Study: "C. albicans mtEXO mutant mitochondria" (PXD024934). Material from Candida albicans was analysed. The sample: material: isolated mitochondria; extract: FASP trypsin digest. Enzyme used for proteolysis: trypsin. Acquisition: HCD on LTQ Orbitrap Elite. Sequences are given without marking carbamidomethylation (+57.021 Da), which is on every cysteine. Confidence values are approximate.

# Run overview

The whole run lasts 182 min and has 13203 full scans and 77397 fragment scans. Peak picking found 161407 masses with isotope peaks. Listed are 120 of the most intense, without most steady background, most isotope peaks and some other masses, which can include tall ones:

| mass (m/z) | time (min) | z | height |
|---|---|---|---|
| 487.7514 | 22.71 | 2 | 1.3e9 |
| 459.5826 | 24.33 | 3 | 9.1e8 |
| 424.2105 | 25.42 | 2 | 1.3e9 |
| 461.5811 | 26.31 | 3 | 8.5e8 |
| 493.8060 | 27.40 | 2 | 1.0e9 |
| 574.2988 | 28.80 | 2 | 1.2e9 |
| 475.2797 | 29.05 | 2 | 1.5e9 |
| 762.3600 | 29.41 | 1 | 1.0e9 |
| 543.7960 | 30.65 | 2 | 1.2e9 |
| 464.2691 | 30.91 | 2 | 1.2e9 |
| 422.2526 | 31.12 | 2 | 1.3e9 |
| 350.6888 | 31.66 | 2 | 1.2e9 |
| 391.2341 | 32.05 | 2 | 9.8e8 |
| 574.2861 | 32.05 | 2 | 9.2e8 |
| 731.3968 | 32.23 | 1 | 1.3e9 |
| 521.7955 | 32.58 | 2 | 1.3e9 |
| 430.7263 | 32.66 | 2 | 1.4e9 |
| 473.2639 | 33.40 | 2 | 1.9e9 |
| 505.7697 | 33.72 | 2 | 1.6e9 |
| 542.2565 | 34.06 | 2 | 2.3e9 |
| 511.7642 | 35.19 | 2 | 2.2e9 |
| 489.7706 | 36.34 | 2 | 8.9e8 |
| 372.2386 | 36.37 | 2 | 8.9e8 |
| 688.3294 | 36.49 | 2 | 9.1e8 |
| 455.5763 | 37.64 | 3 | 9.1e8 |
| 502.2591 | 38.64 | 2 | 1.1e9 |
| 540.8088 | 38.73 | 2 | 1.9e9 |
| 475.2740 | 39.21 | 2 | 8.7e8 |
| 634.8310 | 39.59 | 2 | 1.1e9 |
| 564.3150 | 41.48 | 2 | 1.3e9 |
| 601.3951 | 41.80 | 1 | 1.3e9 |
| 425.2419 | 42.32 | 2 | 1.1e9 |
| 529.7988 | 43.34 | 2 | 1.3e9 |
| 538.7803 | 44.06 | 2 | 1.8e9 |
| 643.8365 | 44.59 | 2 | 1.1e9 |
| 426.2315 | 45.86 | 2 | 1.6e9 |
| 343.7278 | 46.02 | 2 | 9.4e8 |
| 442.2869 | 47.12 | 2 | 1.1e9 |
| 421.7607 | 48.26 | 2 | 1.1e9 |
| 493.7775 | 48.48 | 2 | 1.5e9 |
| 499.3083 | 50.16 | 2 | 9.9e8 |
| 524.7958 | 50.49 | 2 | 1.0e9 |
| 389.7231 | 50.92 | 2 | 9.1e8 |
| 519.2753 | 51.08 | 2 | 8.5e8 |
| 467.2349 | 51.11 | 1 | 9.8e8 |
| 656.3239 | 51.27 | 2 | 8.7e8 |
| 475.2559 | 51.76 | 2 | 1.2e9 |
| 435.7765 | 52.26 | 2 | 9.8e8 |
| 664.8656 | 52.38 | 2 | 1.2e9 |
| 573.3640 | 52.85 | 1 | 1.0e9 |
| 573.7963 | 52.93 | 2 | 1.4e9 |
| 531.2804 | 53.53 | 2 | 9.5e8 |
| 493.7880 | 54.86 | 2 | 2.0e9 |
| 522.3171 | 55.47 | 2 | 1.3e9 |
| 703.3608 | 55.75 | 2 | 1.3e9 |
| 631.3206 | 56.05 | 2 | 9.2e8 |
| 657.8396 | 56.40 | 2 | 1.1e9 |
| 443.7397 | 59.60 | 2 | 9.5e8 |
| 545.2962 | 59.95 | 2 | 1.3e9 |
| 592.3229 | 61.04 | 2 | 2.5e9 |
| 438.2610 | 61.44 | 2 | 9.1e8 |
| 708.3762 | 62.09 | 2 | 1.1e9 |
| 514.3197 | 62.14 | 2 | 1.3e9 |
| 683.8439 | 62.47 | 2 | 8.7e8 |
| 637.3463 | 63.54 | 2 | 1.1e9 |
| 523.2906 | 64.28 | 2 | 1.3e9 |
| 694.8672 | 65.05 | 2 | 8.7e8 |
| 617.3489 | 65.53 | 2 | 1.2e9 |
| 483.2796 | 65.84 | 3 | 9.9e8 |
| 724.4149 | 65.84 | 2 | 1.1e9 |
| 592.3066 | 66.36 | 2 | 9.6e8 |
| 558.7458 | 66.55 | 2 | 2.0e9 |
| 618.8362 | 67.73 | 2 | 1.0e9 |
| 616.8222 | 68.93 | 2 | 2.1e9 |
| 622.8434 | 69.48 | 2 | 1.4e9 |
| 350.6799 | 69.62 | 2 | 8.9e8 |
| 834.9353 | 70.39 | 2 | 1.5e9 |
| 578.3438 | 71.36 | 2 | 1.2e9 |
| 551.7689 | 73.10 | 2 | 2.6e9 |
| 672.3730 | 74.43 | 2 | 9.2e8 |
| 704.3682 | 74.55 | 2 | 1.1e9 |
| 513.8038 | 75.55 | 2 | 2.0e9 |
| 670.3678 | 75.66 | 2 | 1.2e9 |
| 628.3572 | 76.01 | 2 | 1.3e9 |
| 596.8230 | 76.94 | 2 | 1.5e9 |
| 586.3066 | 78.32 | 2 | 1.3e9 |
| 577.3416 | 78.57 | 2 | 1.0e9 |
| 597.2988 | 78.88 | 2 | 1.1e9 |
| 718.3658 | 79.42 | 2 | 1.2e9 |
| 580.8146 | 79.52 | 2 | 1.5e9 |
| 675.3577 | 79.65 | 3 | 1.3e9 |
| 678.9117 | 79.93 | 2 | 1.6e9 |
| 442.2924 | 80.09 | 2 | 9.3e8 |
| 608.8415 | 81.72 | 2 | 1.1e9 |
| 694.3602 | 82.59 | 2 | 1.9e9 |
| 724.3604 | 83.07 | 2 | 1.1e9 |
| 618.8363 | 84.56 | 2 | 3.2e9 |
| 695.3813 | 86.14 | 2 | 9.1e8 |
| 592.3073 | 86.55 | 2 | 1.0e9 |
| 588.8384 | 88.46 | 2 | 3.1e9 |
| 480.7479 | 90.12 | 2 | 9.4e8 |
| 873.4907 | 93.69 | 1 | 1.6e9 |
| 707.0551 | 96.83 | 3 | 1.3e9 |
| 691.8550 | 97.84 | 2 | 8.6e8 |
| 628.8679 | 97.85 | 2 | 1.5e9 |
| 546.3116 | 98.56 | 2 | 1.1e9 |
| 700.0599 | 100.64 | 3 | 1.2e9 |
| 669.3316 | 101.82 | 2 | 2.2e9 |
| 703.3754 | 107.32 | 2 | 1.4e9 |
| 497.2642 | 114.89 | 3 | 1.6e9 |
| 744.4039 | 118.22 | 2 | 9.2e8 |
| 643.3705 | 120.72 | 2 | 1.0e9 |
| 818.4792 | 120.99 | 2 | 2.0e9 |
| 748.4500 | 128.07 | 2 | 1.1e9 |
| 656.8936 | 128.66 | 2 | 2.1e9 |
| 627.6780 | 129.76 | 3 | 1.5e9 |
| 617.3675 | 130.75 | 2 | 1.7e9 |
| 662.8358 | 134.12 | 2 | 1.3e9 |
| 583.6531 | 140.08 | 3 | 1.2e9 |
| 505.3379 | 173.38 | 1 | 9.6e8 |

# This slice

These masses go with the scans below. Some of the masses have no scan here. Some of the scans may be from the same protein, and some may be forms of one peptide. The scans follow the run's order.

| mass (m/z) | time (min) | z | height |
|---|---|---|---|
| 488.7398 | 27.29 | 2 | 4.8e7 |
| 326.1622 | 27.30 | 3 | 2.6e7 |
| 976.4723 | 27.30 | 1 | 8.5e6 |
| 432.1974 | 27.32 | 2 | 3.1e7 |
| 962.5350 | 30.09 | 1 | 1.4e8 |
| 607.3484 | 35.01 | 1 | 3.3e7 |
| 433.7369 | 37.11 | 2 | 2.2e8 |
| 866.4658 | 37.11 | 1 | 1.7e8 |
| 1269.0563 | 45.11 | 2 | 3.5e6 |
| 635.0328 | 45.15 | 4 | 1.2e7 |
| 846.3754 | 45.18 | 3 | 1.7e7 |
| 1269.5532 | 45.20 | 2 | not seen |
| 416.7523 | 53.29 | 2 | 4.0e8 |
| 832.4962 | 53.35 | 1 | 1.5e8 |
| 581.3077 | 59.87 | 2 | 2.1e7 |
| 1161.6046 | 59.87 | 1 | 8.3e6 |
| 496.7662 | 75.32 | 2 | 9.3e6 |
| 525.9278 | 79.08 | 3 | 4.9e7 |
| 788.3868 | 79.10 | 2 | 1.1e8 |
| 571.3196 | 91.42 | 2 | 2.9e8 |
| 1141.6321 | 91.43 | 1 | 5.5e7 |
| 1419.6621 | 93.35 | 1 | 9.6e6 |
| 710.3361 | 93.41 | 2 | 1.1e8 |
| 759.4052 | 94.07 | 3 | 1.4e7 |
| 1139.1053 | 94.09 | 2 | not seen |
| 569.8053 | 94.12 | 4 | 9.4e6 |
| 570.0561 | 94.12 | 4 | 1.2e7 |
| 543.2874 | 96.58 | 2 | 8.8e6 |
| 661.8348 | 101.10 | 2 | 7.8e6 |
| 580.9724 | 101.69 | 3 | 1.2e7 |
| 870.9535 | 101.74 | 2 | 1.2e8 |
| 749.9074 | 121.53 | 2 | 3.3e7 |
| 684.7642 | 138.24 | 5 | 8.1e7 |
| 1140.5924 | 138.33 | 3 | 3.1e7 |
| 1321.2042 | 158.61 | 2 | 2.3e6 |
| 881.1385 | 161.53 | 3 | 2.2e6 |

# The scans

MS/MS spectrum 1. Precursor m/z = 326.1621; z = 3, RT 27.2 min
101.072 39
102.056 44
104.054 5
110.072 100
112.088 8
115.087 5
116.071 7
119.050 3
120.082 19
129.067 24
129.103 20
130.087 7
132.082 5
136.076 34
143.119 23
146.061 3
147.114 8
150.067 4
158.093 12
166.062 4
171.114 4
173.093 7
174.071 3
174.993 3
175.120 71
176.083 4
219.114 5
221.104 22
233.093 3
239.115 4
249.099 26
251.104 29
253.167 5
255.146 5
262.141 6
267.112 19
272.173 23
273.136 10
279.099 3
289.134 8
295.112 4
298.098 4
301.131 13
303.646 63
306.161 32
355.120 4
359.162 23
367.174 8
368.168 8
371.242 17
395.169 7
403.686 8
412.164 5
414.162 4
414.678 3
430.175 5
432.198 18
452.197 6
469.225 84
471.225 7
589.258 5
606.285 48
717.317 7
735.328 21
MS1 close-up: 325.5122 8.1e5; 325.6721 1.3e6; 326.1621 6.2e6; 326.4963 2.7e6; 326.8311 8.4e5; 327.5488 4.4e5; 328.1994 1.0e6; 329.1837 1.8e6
Call: IGAEHYMR
Match probability: 0.99
Fragment matches: 101.072 int(GA-CO), 102.056 imm E, 104.054 imm M, 110.072 imm H, 112.088 imm R-NH3, 129.067 int(GA), 136.076 imm Y, 143.119 a2, 158.093 y1-NH3, 171.114 b2, 175.120 y1, 239.115 int(EH-CO), 249.099 int(EH-H2O), 267.112 int(EH), 273.136 int(HY-CO), 289.134 y2-NH3, 295.112 int(YM), 301.131 int(HY), 303.646 y4^2, 306.161 y2, 359.162 y5-H2O^2, 368.168 y5^2, 395.169 y6-NH3^2, 403.686 y6^2, 412.164 int(EHY-H2O), 430.175 int(EHY), 432.198 y7^2, 452.197 y3-NH3, 469.225 y3, 589.258 y4-NH3, 606.285 y4, 717.317 y5-H2O, 735.328 y5

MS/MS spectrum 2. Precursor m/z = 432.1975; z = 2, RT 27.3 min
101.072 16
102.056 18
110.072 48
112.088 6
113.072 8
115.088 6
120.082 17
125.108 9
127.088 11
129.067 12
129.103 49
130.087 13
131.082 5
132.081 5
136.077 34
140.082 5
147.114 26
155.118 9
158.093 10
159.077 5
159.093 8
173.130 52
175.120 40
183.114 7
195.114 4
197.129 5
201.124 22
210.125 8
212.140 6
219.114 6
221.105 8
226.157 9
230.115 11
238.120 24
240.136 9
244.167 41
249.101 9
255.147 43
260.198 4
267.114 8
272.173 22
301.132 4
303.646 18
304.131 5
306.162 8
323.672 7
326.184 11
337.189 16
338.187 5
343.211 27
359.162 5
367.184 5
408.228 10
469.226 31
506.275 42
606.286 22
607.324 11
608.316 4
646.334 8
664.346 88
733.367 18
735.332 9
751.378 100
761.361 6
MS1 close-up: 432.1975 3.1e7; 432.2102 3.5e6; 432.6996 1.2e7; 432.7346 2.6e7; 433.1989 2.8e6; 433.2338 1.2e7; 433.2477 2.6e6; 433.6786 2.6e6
Compared with scan 1, the neutral mass is about 113.08 Da lighter. The two peak together, so the shorter may have broken off the longer in the ion source. Recurring here: that scan's y1, y2, y3, y4, y4^2 and y5.
Call: GAEHYMR
Match probability: 0.98
Fragment matches: 101.072 a2, 102.056 imm E, 110.072 imm H, 112.088 imm R-NH3, 129.067 b2, 136.077 imm Y, 158.093 y1-NH3, 175.120 y1, 230.115 a3, 303.646 y4^2, 306.162 y2, 359.162 y5-H2O^2, 469.226 y3, 606.286 y4, 735.332 y5

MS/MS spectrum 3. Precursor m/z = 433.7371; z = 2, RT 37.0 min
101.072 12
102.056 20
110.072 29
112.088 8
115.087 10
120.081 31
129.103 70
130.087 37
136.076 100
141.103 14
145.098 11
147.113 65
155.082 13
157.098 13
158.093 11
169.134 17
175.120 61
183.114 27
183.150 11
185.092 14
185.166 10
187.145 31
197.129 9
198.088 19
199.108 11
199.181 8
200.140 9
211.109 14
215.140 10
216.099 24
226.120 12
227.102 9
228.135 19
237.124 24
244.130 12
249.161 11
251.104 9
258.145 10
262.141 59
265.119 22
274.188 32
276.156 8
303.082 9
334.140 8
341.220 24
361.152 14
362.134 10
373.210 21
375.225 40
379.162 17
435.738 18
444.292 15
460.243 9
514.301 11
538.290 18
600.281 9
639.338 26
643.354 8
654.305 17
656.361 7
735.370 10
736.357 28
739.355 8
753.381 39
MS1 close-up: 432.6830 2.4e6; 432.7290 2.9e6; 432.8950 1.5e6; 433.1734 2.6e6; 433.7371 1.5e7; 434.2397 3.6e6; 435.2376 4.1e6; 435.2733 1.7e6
Call: INTYLDK
Match probability: 0.99
Fragment matches: 129.103 y1-H2O, 130.087 y1-NH3, 136.076 imm Y, 147.113 y1, 200.140 a2, 211.109 b2-NH3, 228.135 b2, 244.130 y2-H2O, 262.141 y2, 361.152 int(NTY-H2O), 375.225 y3, 379.162 int(NTY), 538.290 y4, 639.338 y5, 735.370 y6-H2O, 736.357 y6-NH3, 753.381 y6

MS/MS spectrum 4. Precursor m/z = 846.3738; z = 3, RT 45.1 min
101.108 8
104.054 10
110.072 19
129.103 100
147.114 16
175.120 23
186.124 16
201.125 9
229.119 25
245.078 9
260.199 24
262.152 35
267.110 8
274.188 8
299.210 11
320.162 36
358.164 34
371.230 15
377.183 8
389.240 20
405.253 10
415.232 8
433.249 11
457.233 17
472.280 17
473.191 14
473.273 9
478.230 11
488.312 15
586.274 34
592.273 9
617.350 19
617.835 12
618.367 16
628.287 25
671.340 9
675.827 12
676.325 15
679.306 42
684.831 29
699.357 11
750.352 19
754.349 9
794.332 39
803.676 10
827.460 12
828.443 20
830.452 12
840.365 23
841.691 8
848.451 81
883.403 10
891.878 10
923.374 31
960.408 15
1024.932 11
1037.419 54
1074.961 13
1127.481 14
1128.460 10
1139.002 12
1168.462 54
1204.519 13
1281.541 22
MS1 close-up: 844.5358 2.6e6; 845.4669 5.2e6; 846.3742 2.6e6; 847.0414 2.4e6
Call: KMEVEHEEDKLMNEDSNSESR at M+1
Match probability: 0.99
Fragment matches: 101.108 a1, 104.054 imm M, 110.072 imm H, 175.120 y1, 201.125 int(EV-CO), 229.119 int(EV), 245.078 int(ED), 262.152 y2, 267.110 int(EH), 358.164 int(EVE), 478.230 y4, 592.273 y5, 628.287 b10^2, 675.827 b11-H2O^2, 676.325 b11-H2O^2+i, 679.306 y6, 684.831 b11^2, 750.352 b12^2, 794.332 y7, 840.365 parent-NH3^3, 883.403 b7, 891.878 y15^2, 923.374 y8, 960.408 y16^2, 1024.932 y17^2, 1037.419 y9, 1127.481 b9, 1168.462 y10, 1204.519 y20^2, 1281.541 y11

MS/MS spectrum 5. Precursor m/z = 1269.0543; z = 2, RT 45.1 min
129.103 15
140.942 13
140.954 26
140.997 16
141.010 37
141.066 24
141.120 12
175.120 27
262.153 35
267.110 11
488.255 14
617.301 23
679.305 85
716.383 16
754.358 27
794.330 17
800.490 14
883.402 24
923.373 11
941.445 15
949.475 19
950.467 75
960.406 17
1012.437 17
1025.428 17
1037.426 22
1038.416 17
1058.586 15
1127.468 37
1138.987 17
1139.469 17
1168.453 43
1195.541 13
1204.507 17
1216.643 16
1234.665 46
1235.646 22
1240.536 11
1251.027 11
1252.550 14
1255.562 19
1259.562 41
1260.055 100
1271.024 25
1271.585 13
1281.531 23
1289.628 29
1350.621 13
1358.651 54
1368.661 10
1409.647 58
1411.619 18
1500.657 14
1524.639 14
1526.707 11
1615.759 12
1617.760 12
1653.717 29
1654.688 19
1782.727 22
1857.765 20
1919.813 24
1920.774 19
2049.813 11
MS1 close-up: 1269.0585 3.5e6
Call: KMEVEHEEDKLMNEDSNSESR at M+1
Match probability: 0.99
Fragment matches: 175.120 y1, 262.153 y2, 267.110 int(EH), 488.255 b4, 617.301 b5, 679.305 y6, 754.358 b6, 794.330 y7, 883.402 b7, 923.373 y8, 960.406 y16^2, 1012.437 b8, 1037.426 y9, 1127.468 b9, 1138.987 y19^2, 1168.453 y10, 1204.507 y20^2, 1255.562 b10, 1259.562 parent-H2O^2, 1260.055 parent-NH3^2, 1281.531 y11, 1350.621 b11-H2O, 1368.661 b11, 1409.647 y12, 1524.639 y13, 1653.717 y14, 1782.727 y15, 1919.813 y16

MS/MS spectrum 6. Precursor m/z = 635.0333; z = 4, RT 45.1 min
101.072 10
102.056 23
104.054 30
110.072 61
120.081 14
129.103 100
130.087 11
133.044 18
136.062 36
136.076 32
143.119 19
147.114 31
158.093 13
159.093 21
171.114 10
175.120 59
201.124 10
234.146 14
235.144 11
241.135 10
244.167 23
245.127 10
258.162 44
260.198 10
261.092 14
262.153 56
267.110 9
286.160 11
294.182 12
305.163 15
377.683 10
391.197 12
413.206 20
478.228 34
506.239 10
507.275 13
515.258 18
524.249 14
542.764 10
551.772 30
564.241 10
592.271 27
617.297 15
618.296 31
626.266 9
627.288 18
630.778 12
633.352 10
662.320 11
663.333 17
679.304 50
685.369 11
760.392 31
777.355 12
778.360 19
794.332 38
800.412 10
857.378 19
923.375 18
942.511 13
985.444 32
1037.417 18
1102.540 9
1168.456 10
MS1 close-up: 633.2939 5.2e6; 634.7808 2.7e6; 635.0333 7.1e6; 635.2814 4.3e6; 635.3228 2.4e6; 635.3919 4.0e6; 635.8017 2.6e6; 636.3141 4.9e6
Call: KMEVEHEEDKLMNEDSNSESR at M+1
Match probability: 0.99
Fragment matches: 102.056 imm E, 104.054 imm M, 110.072 imm H, 158.093 y1-NH3, 175.120 y1, 245.127 y2-NH3, 262.153 y2, 377.683 b6^2, 391.197 y3, 478.228 y4, 564.241 b9^2, 592.271 y5, 617.297 b5, 618.296 b5+i, 679.304 y6, 794.332 y7, 923.375 y8, 1037.417 y9, 1168.456 y10

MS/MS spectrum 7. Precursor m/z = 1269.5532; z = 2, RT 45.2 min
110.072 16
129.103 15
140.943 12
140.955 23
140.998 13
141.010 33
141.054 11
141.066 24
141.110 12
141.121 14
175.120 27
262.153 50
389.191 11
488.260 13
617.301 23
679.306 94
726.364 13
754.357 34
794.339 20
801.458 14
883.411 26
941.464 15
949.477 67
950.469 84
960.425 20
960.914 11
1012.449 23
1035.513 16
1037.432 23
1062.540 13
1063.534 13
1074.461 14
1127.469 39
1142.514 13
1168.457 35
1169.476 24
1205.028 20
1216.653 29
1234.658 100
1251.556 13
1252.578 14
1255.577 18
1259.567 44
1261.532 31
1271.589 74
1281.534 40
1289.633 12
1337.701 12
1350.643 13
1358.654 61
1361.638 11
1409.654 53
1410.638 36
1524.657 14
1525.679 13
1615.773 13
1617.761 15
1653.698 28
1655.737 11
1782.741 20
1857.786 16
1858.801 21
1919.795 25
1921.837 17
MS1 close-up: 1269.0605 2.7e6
Call: KMEVEHEEDKLMNEDSNSESR at M+2
Match probability: 0.99
Fragment matches: 110.072 imm H, 175.120 y1, 262.153 y2, 389.191 b3, 488.260 b4, 617.301 b5, 679.306 y6, 726.364 a6, 754.357 b6, 794.339 y7, 883.411 b7, 960.425 y16^2, 1012.449 b8, 1037.432 y9, 1074.461 y18^2, 1127.469 b9, 1168.457 y10, 1255.577 b10, 1259.567 parent-H2O^2, 1281.534 y11, 1350.643 b11-H2O, 1409.654 y12, 1524.657 y13, 1653.698 y14, 1782.741 y15, 1857.786 b15, 1858.801 b15+i, 1919.795 y16

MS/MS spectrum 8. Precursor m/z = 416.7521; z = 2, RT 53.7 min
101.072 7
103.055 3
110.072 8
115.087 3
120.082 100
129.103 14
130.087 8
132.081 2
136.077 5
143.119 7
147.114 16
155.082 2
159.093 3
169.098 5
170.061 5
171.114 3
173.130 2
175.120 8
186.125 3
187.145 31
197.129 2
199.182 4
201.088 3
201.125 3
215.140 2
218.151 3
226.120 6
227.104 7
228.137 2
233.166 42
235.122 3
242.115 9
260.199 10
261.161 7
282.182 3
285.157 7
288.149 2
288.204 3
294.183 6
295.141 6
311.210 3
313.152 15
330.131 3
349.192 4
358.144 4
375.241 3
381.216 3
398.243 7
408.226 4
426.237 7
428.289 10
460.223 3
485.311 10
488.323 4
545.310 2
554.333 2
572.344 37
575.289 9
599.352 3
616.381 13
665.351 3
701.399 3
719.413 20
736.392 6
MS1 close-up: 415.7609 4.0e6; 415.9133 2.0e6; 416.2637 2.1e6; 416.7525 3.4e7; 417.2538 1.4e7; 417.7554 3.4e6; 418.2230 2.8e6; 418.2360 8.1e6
Call: IFSGPALK
Match probability: 0.99
Fragment matches: 120.082 imm F, 129.103 y1-H2O, 130.087 y1-NH3, 147.114 y1, 155.082 int(GP), 169.098 int(PA), 226.120 int(GPA), 233.166 a2, 242.115 int(SGP), 260.199 y2, 261.161 b2, 282.182 int(PAL), 313.152 int(SGPA), 428.289 y4, 485.311 y5, 554.333 y6-H2O, 572.344 y6, 701.399 y7-H2O, 719.413 y7

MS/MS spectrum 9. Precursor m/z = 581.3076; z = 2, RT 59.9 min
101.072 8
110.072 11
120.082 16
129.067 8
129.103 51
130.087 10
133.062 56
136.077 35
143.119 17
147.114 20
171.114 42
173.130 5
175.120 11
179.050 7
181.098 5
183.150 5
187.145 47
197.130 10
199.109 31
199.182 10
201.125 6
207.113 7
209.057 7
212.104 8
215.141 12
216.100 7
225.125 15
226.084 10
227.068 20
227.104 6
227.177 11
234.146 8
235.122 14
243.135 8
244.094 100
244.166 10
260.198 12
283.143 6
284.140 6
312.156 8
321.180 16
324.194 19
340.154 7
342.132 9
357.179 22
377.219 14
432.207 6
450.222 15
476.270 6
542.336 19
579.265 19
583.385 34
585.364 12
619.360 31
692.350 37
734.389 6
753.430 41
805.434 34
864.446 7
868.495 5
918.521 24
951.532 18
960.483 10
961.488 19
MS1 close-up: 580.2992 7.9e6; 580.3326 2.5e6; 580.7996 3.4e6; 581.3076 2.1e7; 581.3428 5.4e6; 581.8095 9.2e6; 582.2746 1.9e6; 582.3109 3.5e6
Call: DQLLLEESSK
Match probability: 0.99
Fragment matches: 101.072 imm Q, 129.103 y1-H2O, 130.087 y1-NH3, 147.114 y1, 216.100 a2, 226.084 b2-H2O, 227.068 b2-NH3, 234.146 y2, 244.094 b2, 321.180 y3, 340.154 b3-NH3, 357.179 b3, 432.207 y4-H2O, 450.222 y4, 579.265 y5, 692.350 y6, 805.434 y7, 918.521 y8

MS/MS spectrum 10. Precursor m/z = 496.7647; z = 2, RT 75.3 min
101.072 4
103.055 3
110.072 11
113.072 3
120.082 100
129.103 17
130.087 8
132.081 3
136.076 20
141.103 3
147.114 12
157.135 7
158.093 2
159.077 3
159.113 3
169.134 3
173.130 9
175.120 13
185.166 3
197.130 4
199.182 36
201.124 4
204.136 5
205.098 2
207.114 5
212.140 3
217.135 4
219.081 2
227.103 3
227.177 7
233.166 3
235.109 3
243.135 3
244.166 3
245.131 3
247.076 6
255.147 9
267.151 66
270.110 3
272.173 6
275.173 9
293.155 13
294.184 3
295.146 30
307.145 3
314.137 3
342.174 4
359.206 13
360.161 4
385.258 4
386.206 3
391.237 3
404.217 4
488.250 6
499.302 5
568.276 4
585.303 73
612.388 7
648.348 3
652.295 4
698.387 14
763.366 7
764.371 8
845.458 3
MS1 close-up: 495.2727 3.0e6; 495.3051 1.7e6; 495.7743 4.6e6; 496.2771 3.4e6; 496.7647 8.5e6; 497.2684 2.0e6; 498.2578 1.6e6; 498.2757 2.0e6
Call: FFIPESPR
Match probability: 0.80
Other contenders: FFLPESPR (0.20)
Mass alone cannot separate the I and L versions.
Fragment matches (best match): 120.082 imm F, 158.093 y1-NH3, 175.120 y1, 227.103 int(PE), 255.147 y2-NH3, 267.151 a2, 272.173 y2, 293.155 y5^2, 295.146 b2, 314.137 int(PES), 359.206 y3, 488.250 y4, 568.276 y5-NH3, 585.303 y5, 698.387 y6, 845.458 y7

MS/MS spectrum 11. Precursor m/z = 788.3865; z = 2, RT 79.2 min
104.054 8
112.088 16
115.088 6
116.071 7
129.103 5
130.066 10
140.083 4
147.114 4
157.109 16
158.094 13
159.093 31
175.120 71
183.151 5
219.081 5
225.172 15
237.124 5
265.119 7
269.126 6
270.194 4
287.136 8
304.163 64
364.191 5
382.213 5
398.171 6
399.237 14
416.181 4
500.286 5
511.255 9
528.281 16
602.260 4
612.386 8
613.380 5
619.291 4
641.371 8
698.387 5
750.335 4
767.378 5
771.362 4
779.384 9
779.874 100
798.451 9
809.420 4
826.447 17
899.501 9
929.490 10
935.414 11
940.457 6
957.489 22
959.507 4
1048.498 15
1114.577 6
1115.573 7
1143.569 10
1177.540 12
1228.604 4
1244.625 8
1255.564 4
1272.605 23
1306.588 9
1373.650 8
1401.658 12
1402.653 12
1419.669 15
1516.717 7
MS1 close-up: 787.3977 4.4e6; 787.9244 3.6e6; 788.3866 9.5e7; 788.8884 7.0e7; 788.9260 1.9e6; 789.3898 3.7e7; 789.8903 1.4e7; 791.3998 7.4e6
Call: RLEEIGQMWEER
Match probability: 0.99
Fragment matches: 104.054 imm M, 112.088 imm R-NH3, 157.109 y1-H2O, 158.094 y1-NH3, 159.093 imm W, 175.120 y1, 270.194 b2, 287.136 y2-NH3, 304.163 y2, 382.213 b3-NH3, 399.237 b3, 416.181 y3-NH3, 500.286 a4, 511.255 b4-NH3, 528.281 b4, 602.260 y4-NH3, 619.291 y4, 641.371 b5, 698.387 b6, 750.335 y5, 779.384 parent-H2O^2, 779.874 parent-NH3^2, 798.451 a7, 809.420 b7-NH3, 826.447 b7, 929.490 a8, 935.414 y7, 940.457 b8-NH3, 957.489 b8, 1048.498 y8, 1115.573 a9, 1143.569 b9, 1177.540 y9, 1244.625 a10, 1272.605 b10, 1306.588 y10, 1401.658 b11, 1402.653 y11-NH3, 1419.669 y11

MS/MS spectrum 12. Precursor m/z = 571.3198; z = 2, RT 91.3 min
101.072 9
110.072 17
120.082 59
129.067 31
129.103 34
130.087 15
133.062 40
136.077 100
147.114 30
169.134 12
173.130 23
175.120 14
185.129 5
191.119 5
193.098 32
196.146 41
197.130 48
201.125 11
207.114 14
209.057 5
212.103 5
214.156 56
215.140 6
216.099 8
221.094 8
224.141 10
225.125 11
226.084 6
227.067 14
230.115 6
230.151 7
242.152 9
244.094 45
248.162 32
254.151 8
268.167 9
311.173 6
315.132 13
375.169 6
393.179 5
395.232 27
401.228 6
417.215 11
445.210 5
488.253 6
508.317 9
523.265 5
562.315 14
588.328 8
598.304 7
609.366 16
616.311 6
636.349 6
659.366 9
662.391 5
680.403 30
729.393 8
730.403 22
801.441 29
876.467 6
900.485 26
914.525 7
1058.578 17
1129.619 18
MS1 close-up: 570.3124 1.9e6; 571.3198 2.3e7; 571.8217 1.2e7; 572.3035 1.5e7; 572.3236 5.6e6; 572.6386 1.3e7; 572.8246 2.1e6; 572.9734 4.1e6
Call: QIGYATLFTK
Match probability: 0.99
Fragment matches: 101.072 a1, 120.082 imm F, 129.103 y1-H2O, 130.087 y1-NH3, 136.077 imm Y, 147.114 y1, 193.098 int(GY-CO), 197.130 int(TL-H2O), 214.156 a2, 215.140 int(TL), 221.094 int(GY), 224.141 b2-H2O, 225.125 b2-NH3, 230.151 y2-H2O, 242.152 b2, 248.162 y2, 393.179 int(GYAT), 395.232 y3, 445.210 b4-NH3, 508.317 y4, 562.315 parent-H2O^2, 609.366 y5, 616.311 b6-H2O, 662.391 y6-H2O, 680.403 y6, 729.393 b7-H2O, 876.467 b8-H2O, 900.485 y8
Likely co-fragmented peptide: DQAASIAGSIAAAHYIR [z=3] - 175.120 y1, 244.094 b2, 315.132 b3, 588.328 y4, 659.366 y5, 730.403 y6, 801.441 y7, 914.525 y8, 1058.578 y10, 1129.619 y11

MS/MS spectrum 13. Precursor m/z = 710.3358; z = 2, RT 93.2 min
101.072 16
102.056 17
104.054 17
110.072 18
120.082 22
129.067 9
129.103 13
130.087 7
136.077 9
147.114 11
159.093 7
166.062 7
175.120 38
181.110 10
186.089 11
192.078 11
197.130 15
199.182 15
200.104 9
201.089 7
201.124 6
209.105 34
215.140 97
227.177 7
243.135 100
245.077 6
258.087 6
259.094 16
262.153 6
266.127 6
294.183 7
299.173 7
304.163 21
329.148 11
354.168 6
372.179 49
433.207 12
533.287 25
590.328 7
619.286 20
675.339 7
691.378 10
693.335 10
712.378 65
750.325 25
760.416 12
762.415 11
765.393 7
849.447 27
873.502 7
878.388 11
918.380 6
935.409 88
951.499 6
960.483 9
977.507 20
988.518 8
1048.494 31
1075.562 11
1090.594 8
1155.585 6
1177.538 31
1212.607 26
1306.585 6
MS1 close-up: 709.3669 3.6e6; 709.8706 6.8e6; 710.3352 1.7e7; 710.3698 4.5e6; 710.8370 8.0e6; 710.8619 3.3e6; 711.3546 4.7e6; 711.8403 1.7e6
Relative to scan 11, this peptide measures about 156.10 Da lighter. The peaks in common include scan 11's y1, y2, y4, y5, y7, y8, y9 and y10. Moved by the same mass: that scan's b3 to 243.135 (b2 here), b4 to 372.179 (b3 here).
Call: LEEIGQMWEER
Match probability: 0.99
Fragment matches: 101.072 imm Q, 102.056 imm E, 104.054 imm M, 159.093 imm W, 175.120 y1, 186.089 int(GQ), 215.140 a2, 243.135 b2, 259.094 int(EE), 299.173 int(IGQ), 304.163 y2, 354.168 b3-H2O, 372.179 b3, 433.207 y3, 619.286 y4, 750.325 y5, 878.388 y6, 918.380 y7-NH3, 935.409 y7, 1048.494 y8, 1177.538 y9, 1306.585 y10
Likely co-fragmented peptide: AGAELQSATSAAVSR [z=2] - 129.067 b2, 200.104 b3, 262.153 y2, 329.148 b4, 590.328 y6, 691.378 y7, 762.415 y8, 849.447 y9, 977.507 y10, 1090.594 y11

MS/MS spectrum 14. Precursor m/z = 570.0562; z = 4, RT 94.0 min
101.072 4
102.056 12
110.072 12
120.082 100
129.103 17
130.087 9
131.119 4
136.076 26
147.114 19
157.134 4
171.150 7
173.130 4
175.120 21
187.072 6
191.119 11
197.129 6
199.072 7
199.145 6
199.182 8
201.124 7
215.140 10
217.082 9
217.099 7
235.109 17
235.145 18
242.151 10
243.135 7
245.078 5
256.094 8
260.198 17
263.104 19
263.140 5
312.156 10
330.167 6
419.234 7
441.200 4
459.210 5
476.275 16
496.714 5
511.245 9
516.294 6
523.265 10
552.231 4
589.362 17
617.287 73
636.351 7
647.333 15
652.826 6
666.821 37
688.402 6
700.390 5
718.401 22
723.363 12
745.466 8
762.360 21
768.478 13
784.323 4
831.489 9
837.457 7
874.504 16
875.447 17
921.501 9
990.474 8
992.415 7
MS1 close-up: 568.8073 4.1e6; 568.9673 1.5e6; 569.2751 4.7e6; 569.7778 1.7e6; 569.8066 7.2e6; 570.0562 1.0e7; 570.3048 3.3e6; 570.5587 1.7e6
Call: IQAHGDRENPDVLIEISEIK at M+1
Match probability: 0.99
Fragment matches: 101.072 imm Q, 102.056 imm E, 110.072 imm H, 129.103 y1-H2O, 130.087 y1-NH3, 147.114 y1, 242.151 b2, 260.198 y2, 312.156 int(PDV), 330.167 int(EIS), 459.210 int(EISE), 476.275 y4, 511.245 b9^2, 589.362 y5, 617.287 b11^2, 666.821 b12^2, 700.390 y6-H2O, 718.401 y6, 723.363 b13^2, 831.489 y7

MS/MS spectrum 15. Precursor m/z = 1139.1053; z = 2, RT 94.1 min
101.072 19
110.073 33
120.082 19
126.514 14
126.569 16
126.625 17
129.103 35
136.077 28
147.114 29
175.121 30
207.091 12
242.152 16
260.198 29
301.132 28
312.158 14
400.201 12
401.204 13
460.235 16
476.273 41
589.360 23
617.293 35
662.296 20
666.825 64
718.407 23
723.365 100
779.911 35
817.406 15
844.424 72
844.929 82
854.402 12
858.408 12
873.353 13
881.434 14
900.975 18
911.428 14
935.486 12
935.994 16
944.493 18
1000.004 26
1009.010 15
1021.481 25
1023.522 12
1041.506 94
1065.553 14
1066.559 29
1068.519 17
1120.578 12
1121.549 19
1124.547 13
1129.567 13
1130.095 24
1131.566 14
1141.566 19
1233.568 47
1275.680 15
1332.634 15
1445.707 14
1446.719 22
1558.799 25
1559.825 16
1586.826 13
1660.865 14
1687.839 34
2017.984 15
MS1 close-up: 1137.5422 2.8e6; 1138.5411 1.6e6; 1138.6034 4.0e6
Call: IQAHGDRENPDVLIEISEIK at M+1
Match probability: 0.99
Fragment matches: 101.072 imm Q, 110.073 imm H, 129.103 y1-H2O, 147.114 y1, 242.152 b2, 260.198 y2, 312.158 int(PDV), 476.273 y4, 589.360 y5, 617.293 b11^2, 666.825 b12^2, 718.407 y6, 723.365 b13^2, 779.911 b14^2, 844.424 b15^2, 844.929 b15^2+i, 900.975 b16^2, 935.486 b17-H2O^2, 935.994 b17-H2O^2+i, 944.493 b17^2, 1000.004 b18-H2O^2, 1009.010 b18^2, 1021.481 b9, 1065.553 b19^2, 1130.095 parent-NH3^2, 1233.568 b11, 1332.634 b12, 1445.707 b13, 1446.719 b13+i, 1558.799 b14, 1687.839 b15

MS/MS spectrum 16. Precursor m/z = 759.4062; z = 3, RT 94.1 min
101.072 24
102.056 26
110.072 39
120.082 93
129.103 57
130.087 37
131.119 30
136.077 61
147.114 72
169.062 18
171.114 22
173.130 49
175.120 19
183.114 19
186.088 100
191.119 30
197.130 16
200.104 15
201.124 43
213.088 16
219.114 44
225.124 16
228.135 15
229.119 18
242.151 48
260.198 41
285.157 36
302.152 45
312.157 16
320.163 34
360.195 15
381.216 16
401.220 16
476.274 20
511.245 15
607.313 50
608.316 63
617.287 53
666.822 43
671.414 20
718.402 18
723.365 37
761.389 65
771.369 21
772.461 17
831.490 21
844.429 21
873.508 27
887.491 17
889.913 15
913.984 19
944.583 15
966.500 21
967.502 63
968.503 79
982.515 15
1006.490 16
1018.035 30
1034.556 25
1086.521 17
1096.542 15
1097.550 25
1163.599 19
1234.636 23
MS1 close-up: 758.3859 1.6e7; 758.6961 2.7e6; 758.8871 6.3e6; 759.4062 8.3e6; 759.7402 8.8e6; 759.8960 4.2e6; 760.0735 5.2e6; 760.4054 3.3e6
Call: IQAHGDRENPDVLIEISEIK
Match probability: 0.99
Fragment matches: 101.072 imm Q, 102.056 imm E, 110.072 imm H, 129.103 y1-H2O, 130.087 y1-NH3, 147.114 y1, 225.124 b2-NH3, 242.151 b2, 260.198 y2, 312.157 int(PDV), 476.274 y4, 511.245 b9^2, 617.287 b11^2, 666.822 b12^2, 718.402 y6, 723.365 b13^2, 831.490 y7, 844.429 b15^2, 913.984 y16^2, 982.515 y17^2, 1018.035 y18^2
Likely co-fragmented peptide: GQVAEFDTPSNLLK [z=2] - 186.088 b2, 285.157 b3, 671.414 y6, 772.461 y7, 887.491 y8, 1034.556 y9, 1163.599 y10, 1234.636 y11

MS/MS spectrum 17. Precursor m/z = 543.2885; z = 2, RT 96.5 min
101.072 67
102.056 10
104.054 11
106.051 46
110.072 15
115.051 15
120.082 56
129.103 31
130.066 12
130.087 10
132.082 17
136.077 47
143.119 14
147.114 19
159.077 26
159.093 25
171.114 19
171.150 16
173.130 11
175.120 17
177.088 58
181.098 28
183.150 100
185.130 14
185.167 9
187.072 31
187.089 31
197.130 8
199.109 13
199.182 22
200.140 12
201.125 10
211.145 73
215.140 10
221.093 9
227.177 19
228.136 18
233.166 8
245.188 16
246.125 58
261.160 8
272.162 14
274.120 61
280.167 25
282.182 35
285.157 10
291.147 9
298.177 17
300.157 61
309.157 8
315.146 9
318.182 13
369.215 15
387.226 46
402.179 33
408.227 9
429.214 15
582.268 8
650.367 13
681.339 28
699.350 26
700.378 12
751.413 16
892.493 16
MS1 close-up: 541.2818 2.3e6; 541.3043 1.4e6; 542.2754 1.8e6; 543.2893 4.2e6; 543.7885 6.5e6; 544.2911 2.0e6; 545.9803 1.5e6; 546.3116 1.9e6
Call: SWQPTVPIAS
Match probability: 0.99
Fragment matches: 101.072 imm Q, 106.051 y1, 159.077 y2-H2O, 159.093 imm W, 177.088 y2, 246.125 a2, 272.162 y3-H2O, 274.120 b2, 280.167 int(PTV-H2O), 282.182 int(PIA), 298.177 int(PTV), 369.215 y4-H2O, 387.226 y4, 402.179 b3, 582.268 b5-H2O, 681.339 b6-H2O, 699.350 b6

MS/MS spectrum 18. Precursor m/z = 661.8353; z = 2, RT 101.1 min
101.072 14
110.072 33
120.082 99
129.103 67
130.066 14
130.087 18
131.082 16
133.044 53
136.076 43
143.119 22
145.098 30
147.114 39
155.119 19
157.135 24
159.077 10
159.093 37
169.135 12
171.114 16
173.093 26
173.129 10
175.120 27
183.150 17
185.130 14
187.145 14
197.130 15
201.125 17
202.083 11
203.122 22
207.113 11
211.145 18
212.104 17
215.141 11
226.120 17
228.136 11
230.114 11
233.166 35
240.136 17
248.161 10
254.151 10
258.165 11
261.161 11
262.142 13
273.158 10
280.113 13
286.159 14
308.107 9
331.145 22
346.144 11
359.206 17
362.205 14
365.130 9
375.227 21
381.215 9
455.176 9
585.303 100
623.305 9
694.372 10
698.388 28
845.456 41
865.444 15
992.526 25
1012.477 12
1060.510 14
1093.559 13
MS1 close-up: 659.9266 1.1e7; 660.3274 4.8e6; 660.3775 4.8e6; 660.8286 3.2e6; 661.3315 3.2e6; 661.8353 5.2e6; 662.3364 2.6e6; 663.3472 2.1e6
Call: LGCFFIPESPR
Match probability: 0.99
Fragment matches: 120.082 imm F, 133.044 imm C(cam), 143.119 a2, 171.114 b2, 175.120 y1, 331.145 b3, 359.206 y3, 365.130 int(GCF), 455.176 int(CFF), 585.303 y5, 698.388 y6, 845.456 y7, 992.526 y8

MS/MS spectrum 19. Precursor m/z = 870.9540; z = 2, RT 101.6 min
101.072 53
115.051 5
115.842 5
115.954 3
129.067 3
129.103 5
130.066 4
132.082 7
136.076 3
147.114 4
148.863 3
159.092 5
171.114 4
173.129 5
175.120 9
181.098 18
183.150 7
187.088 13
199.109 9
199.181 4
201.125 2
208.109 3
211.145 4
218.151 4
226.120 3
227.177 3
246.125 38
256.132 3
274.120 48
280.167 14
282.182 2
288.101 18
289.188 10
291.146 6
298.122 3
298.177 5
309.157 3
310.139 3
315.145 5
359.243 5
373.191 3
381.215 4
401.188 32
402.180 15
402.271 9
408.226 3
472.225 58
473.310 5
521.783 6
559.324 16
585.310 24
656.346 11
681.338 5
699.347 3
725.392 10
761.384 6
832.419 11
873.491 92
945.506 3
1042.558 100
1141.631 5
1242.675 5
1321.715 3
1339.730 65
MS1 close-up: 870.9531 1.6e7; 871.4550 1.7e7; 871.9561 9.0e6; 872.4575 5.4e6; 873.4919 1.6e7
Relative to scan 17, the neutral mass is about 655.33 Da heavier. The peaks in common include that scan's b2, b3 and b6. Shifted by that mass: scan 17's y1 to 761.384 (y7 here), y2 to 832.419 (y8 here), y4 to 1042.558 (y10 here).
Call: SWQPTVPIASDAELAR
Match probability: 0.99
Fragment matches: 101.072 imm Q, 159.092 imm W, 171.114 int(PT-CO), 173.129 int(TV-CO), 175.120 y1, 181.098 int(PT-H2O), 183.150 int(PI-CO), 199.109 int(PT), 201.125 int(TV), 211.145 int(PI), 226.120 int(QP), 246.125 a2, 274.120 b2, 280.167 int(PTV-H2O), 282.182 int(PIA), 298.177 int(PTV), 315.145 int(WQ), 359.243 y3, 402.180 b3, 521.783 y10^2, 559.324 y5, 656.346 y6-H2O, 681.338 b6-H2O, 699.347 b6, 725.392 y14-H2O^2, 761.384 y7, 832.419 y8, 945.506 y9, 1042.558 y10, 1141.631 y11, 1242.675 y12, 1321.715 y13-H2O, 1339.730 y13

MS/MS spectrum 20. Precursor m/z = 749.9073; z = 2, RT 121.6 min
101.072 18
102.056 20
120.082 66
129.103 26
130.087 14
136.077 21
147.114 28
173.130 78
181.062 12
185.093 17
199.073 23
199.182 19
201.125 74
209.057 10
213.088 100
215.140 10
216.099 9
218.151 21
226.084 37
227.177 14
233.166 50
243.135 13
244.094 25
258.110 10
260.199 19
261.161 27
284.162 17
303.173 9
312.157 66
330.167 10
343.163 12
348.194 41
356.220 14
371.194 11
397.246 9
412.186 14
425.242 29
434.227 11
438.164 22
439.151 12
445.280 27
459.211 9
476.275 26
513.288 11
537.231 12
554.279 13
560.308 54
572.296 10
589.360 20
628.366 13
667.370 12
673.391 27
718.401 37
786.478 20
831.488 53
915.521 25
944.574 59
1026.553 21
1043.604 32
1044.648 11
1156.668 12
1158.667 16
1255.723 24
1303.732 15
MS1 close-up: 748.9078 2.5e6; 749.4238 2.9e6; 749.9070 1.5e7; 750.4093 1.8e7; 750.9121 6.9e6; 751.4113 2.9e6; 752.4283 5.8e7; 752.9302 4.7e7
Relative to scan 16, this peptide measures about 777.40 Da lighter. Recurring here: scan 16's y1, y2, y4, y6 and y7.
Call: ENPDVLIEISEIK
Match probability: 0.99
Fragment matches: 102.056 a1, 129.103 y1-H2O, 130.087 y1-NH3, 147.114 y1, 216.099 a2, 226.084 b2-H2O, 244.094 b2, 260.199 y2, 312.157 int(PDV), 330.167 int(EIS), 356.220 int(LIE), 425.242 int(PDVL), 438.164 b4-H2O, 439.151 b4-NH3, 459.211 int(EISE), 476.275 y4, 537.231 b5-H2O, 589.360 y5, 628.366 y11^2, 667.370 int(PDVLIE), 718.401 y6, 831.488 y7, 944.574 y8, 1158.667 y10, 1255.723 y11

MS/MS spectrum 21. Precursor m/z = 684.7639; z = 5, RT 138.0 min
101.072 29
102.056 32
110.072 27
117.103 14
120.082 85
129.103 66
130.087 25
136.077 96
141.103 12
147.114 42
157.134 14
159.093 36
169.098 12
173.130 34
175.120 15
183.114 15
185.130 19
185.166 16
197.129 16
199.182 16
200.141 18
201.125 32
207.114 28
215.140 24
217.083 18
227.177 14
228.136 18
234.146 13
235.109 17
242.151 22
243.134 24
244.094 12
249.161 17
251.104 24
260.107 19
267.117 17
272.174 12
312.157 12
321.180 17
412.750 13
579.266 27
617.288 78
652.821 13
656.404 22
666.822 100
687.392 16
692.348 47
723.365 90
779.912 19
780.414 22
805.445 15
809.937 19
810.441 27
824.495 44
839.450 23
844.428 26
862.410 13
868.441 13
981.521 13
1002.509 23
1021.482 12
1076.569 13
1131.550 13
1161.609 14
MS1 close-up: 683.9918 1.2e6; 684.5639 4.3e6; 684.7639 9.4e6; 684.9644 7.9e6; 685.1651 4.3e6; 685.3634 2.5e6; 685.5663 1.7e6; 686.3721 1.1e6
Call: IQAHGDRENPDVLIEISEIKDQLLLEESSK at M+1
Match probability: 0.99
Fragment matches: 101.072 imm Q, 102.056 imm E, 110.072 imm H, 129.103 y1-H2O, 130.087 y1-NH3, 147.114 y1, 234.146 y2, 242.151 b2, 312.157 int(PDV), 321.180 y3, 579.266 y5, 617.288 b11^2, 666.822 b12^2, 692.348 y6, 723.365 b13^2, 779.912 b14^2, 780.414 b14^2+i, 809.937 y14^2, 810.441 y14^2+i, 844.428 b15^2, 1021.482 b9, 1161.609 y10

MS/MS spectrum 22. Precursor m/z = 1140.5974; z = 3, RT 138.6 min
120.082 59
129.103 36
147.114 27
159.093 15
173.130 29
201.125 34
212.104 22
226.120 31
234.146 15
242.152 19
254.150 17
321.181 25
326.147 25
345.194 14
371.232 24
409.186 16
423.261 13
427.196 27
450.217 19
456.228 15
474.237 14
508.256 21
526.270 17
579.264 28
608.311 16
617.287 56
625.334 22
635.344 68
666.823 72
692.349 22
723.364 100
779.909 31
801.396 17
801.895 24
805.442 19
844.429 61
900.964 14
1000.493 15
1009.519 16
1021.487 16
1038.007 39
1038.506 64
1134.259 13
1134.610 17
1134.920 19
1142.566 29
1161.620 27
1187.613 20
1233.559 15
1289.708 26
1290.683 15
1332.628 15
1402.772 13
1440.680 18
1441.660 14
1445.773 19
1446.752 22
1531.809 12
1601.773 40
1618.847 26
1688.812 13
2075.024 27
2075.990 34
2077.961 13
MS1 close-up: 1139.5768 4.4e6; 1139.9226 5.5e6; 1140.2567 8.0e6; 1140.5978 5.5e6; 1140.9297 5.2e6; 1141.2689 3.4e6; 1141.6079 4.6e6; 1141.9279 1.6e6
Call: IQAHGDRENPDVLIEISEIKDQLLLEESSK at M+1
Match probability: 0.99
Fragment matches: 129.103 y1-H2O, 147.114 y1, 173.130 int(IS-CO), 201.125 int(IS), 212.104 int(NP), 234.146 y2, 242.152 b2, 321.181 y3, 371.232 int(EIK), 450.217 y4, 579.264 y5, 617.287 b11^2, 666.823 b12^2, 692.349 y6, 723.364 b13^2, 779.909 b14^2, 805.442 y7, 844.429 b15^2, 900.964 b16^2, 1000.493 b18-NH3^2, 1021.487 b9, 1134.259 parent-H2O^3, 1134.610 parent-NH3^3, 1161.620 y10, 1233.559 b11, 1289.708 y11, 1332.628 b12, 1402.772 y12, 1531.809 y13, 1618.847 y14

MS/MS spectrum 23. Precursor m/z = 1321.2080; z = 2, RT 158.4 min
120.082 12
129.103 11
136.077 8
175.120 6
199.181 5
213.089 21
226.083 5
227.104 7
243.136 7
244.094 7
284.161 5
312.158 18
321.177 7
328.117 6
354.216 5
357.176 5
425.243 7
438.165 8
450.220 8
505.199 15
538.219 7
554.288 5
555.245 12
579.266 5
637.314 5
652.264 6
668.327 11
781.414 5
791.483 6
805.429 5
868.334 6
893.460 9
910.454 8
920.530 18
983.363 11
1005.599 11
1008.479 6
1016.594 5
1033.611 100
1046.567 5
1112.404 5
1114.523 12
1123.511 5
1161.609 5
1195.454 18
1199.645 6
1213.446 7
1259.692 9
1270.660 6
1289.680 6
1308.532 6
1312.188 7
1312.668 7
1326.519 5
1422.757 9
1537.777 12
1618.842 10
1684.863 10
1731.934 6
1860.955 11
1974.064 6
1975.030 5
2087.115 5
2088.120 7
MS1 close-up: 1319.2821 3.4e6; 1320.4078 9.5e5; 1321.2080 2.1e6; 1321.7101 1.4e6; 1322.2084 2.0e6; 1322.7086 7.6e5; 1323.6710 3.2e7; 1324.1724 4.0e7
Against scan 20, the neutral mass is about 1142.60 Da heavier. Shared peaks include scan 20's b2. Shifted by that mass, divided by the ion's charge: scan 20's y4 to 1618.842 (y14 here), y5 to 1731.934 (y15 here), y7 to 1974.064 (y17 here), y11^2 to 1199.645 (y21^2 here).
Call: ENPDVLIEISEIKDQLLLEESSK
Match probability: 0.99
Fragment matches: 129.103 y1-H2O, 226.083 b2-H2O, 244.094 b2, 312.158 int(PDV), 321.177 y3, 357.176 int(DQL), 425.243 int(PDVL), 438.165 b4-H2O, 450.220 y4, 538.219 b5-NH3, 555.245 b5, 579.266 y5, 668.327 b6, 781.414 b7, 805.429 y7, 910.454 b8, 1046.567 y9, 1161.609 y10, 1199.645 y21^2, 1289.680 y11, 1312.188 parent-H2O^2, 1312.668 parent-NH3^2, 1618.842 y14, 1731.934 y15, 1860.955 y16, 1974.064 y17, 2087.115 y18, 2088.120 y18+i

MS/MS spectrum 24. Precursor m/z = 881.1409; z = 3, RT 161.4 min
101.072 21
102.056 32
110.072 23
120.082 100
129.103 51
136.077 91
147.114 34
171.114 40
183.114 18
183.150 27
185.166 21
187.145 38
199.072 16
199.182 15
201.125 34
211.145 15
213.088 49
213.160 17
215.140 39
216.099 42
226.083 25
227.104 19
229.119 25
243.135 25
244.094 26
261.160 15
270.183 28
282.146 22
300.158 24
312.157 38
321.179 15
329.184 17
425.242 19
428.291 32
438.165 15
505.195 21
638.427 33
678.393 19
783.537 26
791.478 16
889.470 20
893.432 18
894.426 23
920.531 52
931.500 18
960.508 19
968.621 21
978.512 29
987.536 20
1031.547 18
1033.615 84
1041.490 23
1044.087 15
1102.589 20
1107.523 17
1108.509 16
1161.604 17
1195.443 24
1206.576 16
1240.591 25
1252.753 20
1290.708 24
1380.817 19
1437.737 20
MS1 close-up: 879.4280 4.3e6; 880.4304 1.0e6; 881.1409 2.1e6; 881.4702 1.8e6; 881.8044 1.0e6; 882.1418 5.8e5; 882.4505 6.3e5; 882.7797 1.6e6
Same neutral mass as scan 23, at another charge, but 3 min later. Recurring here: that scan's b2, y3 and y10.
Call: ENPDVLIEISEIKDQLLLEESSK
Match probability: 0.90
Fragment matches: 101.072 imm Q, 102.056 a1, 129.103 y1-H2O, 147.114 y1, 216.099 a2, 226.083 b2-H2O, 244.094 b2, 321.179 y3, 438.165 b4-H2O, 893.432 b8-NH3, 987.536 y17^2, 1044.087 y18^2, 1161.604 y10

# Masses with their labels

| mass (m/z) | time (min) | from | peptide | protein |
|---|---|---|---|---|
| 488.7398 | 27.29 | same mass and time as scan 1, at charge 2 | IGAEHYMR | HGT1 |
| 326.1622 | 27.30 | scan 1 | IGAEHYMR | HGT1 |
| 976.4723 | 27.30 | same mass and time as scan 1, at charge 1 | IGAEHYMR | HGT1 |
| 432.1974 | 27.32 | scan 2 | GAEHYMR | HGT1 |
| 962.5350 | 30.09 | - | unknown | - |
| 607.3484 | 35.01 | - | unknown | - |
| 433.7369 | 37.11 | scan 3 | INTYLDK | HGT1 |
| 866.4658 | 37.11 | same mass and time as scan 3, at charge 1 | INTYLDK | HGT1 |
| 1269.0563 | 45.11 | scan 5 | KMEVEHEEDKLMNEDSNSESR at M+1 | HGT1 |
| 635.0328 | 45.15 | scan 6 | KMEVEHEEDKLMNEDSNSESR at M+1 | HGT1 |
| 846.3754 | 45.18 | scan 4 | KMEVEHEEDKLMNEDSNSESR at M+1 | HGT1 |
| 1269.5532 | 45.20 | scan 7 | KMEVEHEEDKLMNEDSNSESR at M+2 | HGT1 |
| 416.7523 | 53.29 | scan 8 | IFSGPALK | HGT1 |
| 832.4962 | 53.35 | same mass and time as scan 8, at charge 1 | IFSGPALK | HGT1 |
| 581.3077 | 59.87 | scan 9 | DQLLLEESSK | HGT1 |
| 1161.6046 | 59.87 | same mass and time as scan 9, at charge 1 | DQLLLEESSK | HGT1 |
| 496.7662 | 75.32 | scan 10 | FFIPESPR (I or L uncertain) | HGT1 |
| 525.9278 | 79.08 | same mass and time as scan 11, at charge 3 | RLEEIGQMWEER | HGT1 |
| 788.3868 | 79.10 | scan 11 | RLEEIGQMWEER | HGT1 |
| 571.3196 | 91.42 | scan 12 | QIGYATLFTK | HGT1 |
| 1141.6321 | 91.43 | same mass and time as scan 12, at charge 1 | QIGYATLFTK | HGT1 |
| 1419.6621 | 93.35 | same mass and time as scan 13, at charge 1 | LEEIGQMWEER | HGT1 |
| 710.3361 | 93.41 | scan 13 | LEEIGQMWEER | HGT1 |
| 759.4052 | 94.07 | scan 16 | IQAHGDRENPDVLIEISEIK | HGT1 |
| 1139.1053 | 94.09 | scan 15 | IQAHGDRENPDVLIEISEIK at M+1 | HGT1 |
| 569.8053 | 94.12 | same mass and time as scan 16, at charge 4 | IQAHGDRENPDVLIEISEIK | HGT1 |
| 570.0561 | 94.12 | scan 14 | IQAHGDRENPDVLIEISEIK at M+1 | HGT1 |
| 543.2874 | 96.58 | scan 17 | SWQPTVPIAS | HGT1 |
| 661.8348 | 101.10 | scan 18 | LGCFFIPESPR | HGT1 |
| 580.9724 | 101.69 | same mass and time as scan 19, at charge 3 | SWQPTVPIASDAELAR | HGT1 |
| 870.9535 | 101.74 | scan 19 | SWQPTVPIASDAELAR | HGT1 |
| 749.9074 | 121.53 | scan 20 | ENPDVLIEISEIK | HGT1 |
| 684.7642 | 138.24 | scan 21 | IQAHGDRENPDVLIEISEIKDQLLLEESSK at M+1 | HGT1 |
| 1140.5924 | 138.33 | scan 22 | IQAHGDRENPDVLIEISEIKDQLLLEESSK at M+1 | HGT1 |
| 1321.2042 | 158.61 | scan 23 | ENPDVLIEISEIKDQLLLEESSK | HGT1 |
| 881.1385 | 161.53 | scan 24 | ENPDVLIEISEIKDQLLLEESSK | HGT1 |

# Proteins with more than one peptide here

- Scans 1, 2, 3, 4, 5, 6, 7, 8, 9, 10, 11, 12, 13, 14, 15, 16, 17, 18, 19, 20, 21, 22, 23 and 24: 17 peptides of High-affinity glucose transporter 1 (HGT1, A0A1D8PCL1). These scans cover residues 8-22, 54-61, 206-216, 234-273, 486-497 and 505-541 of its 545 residues.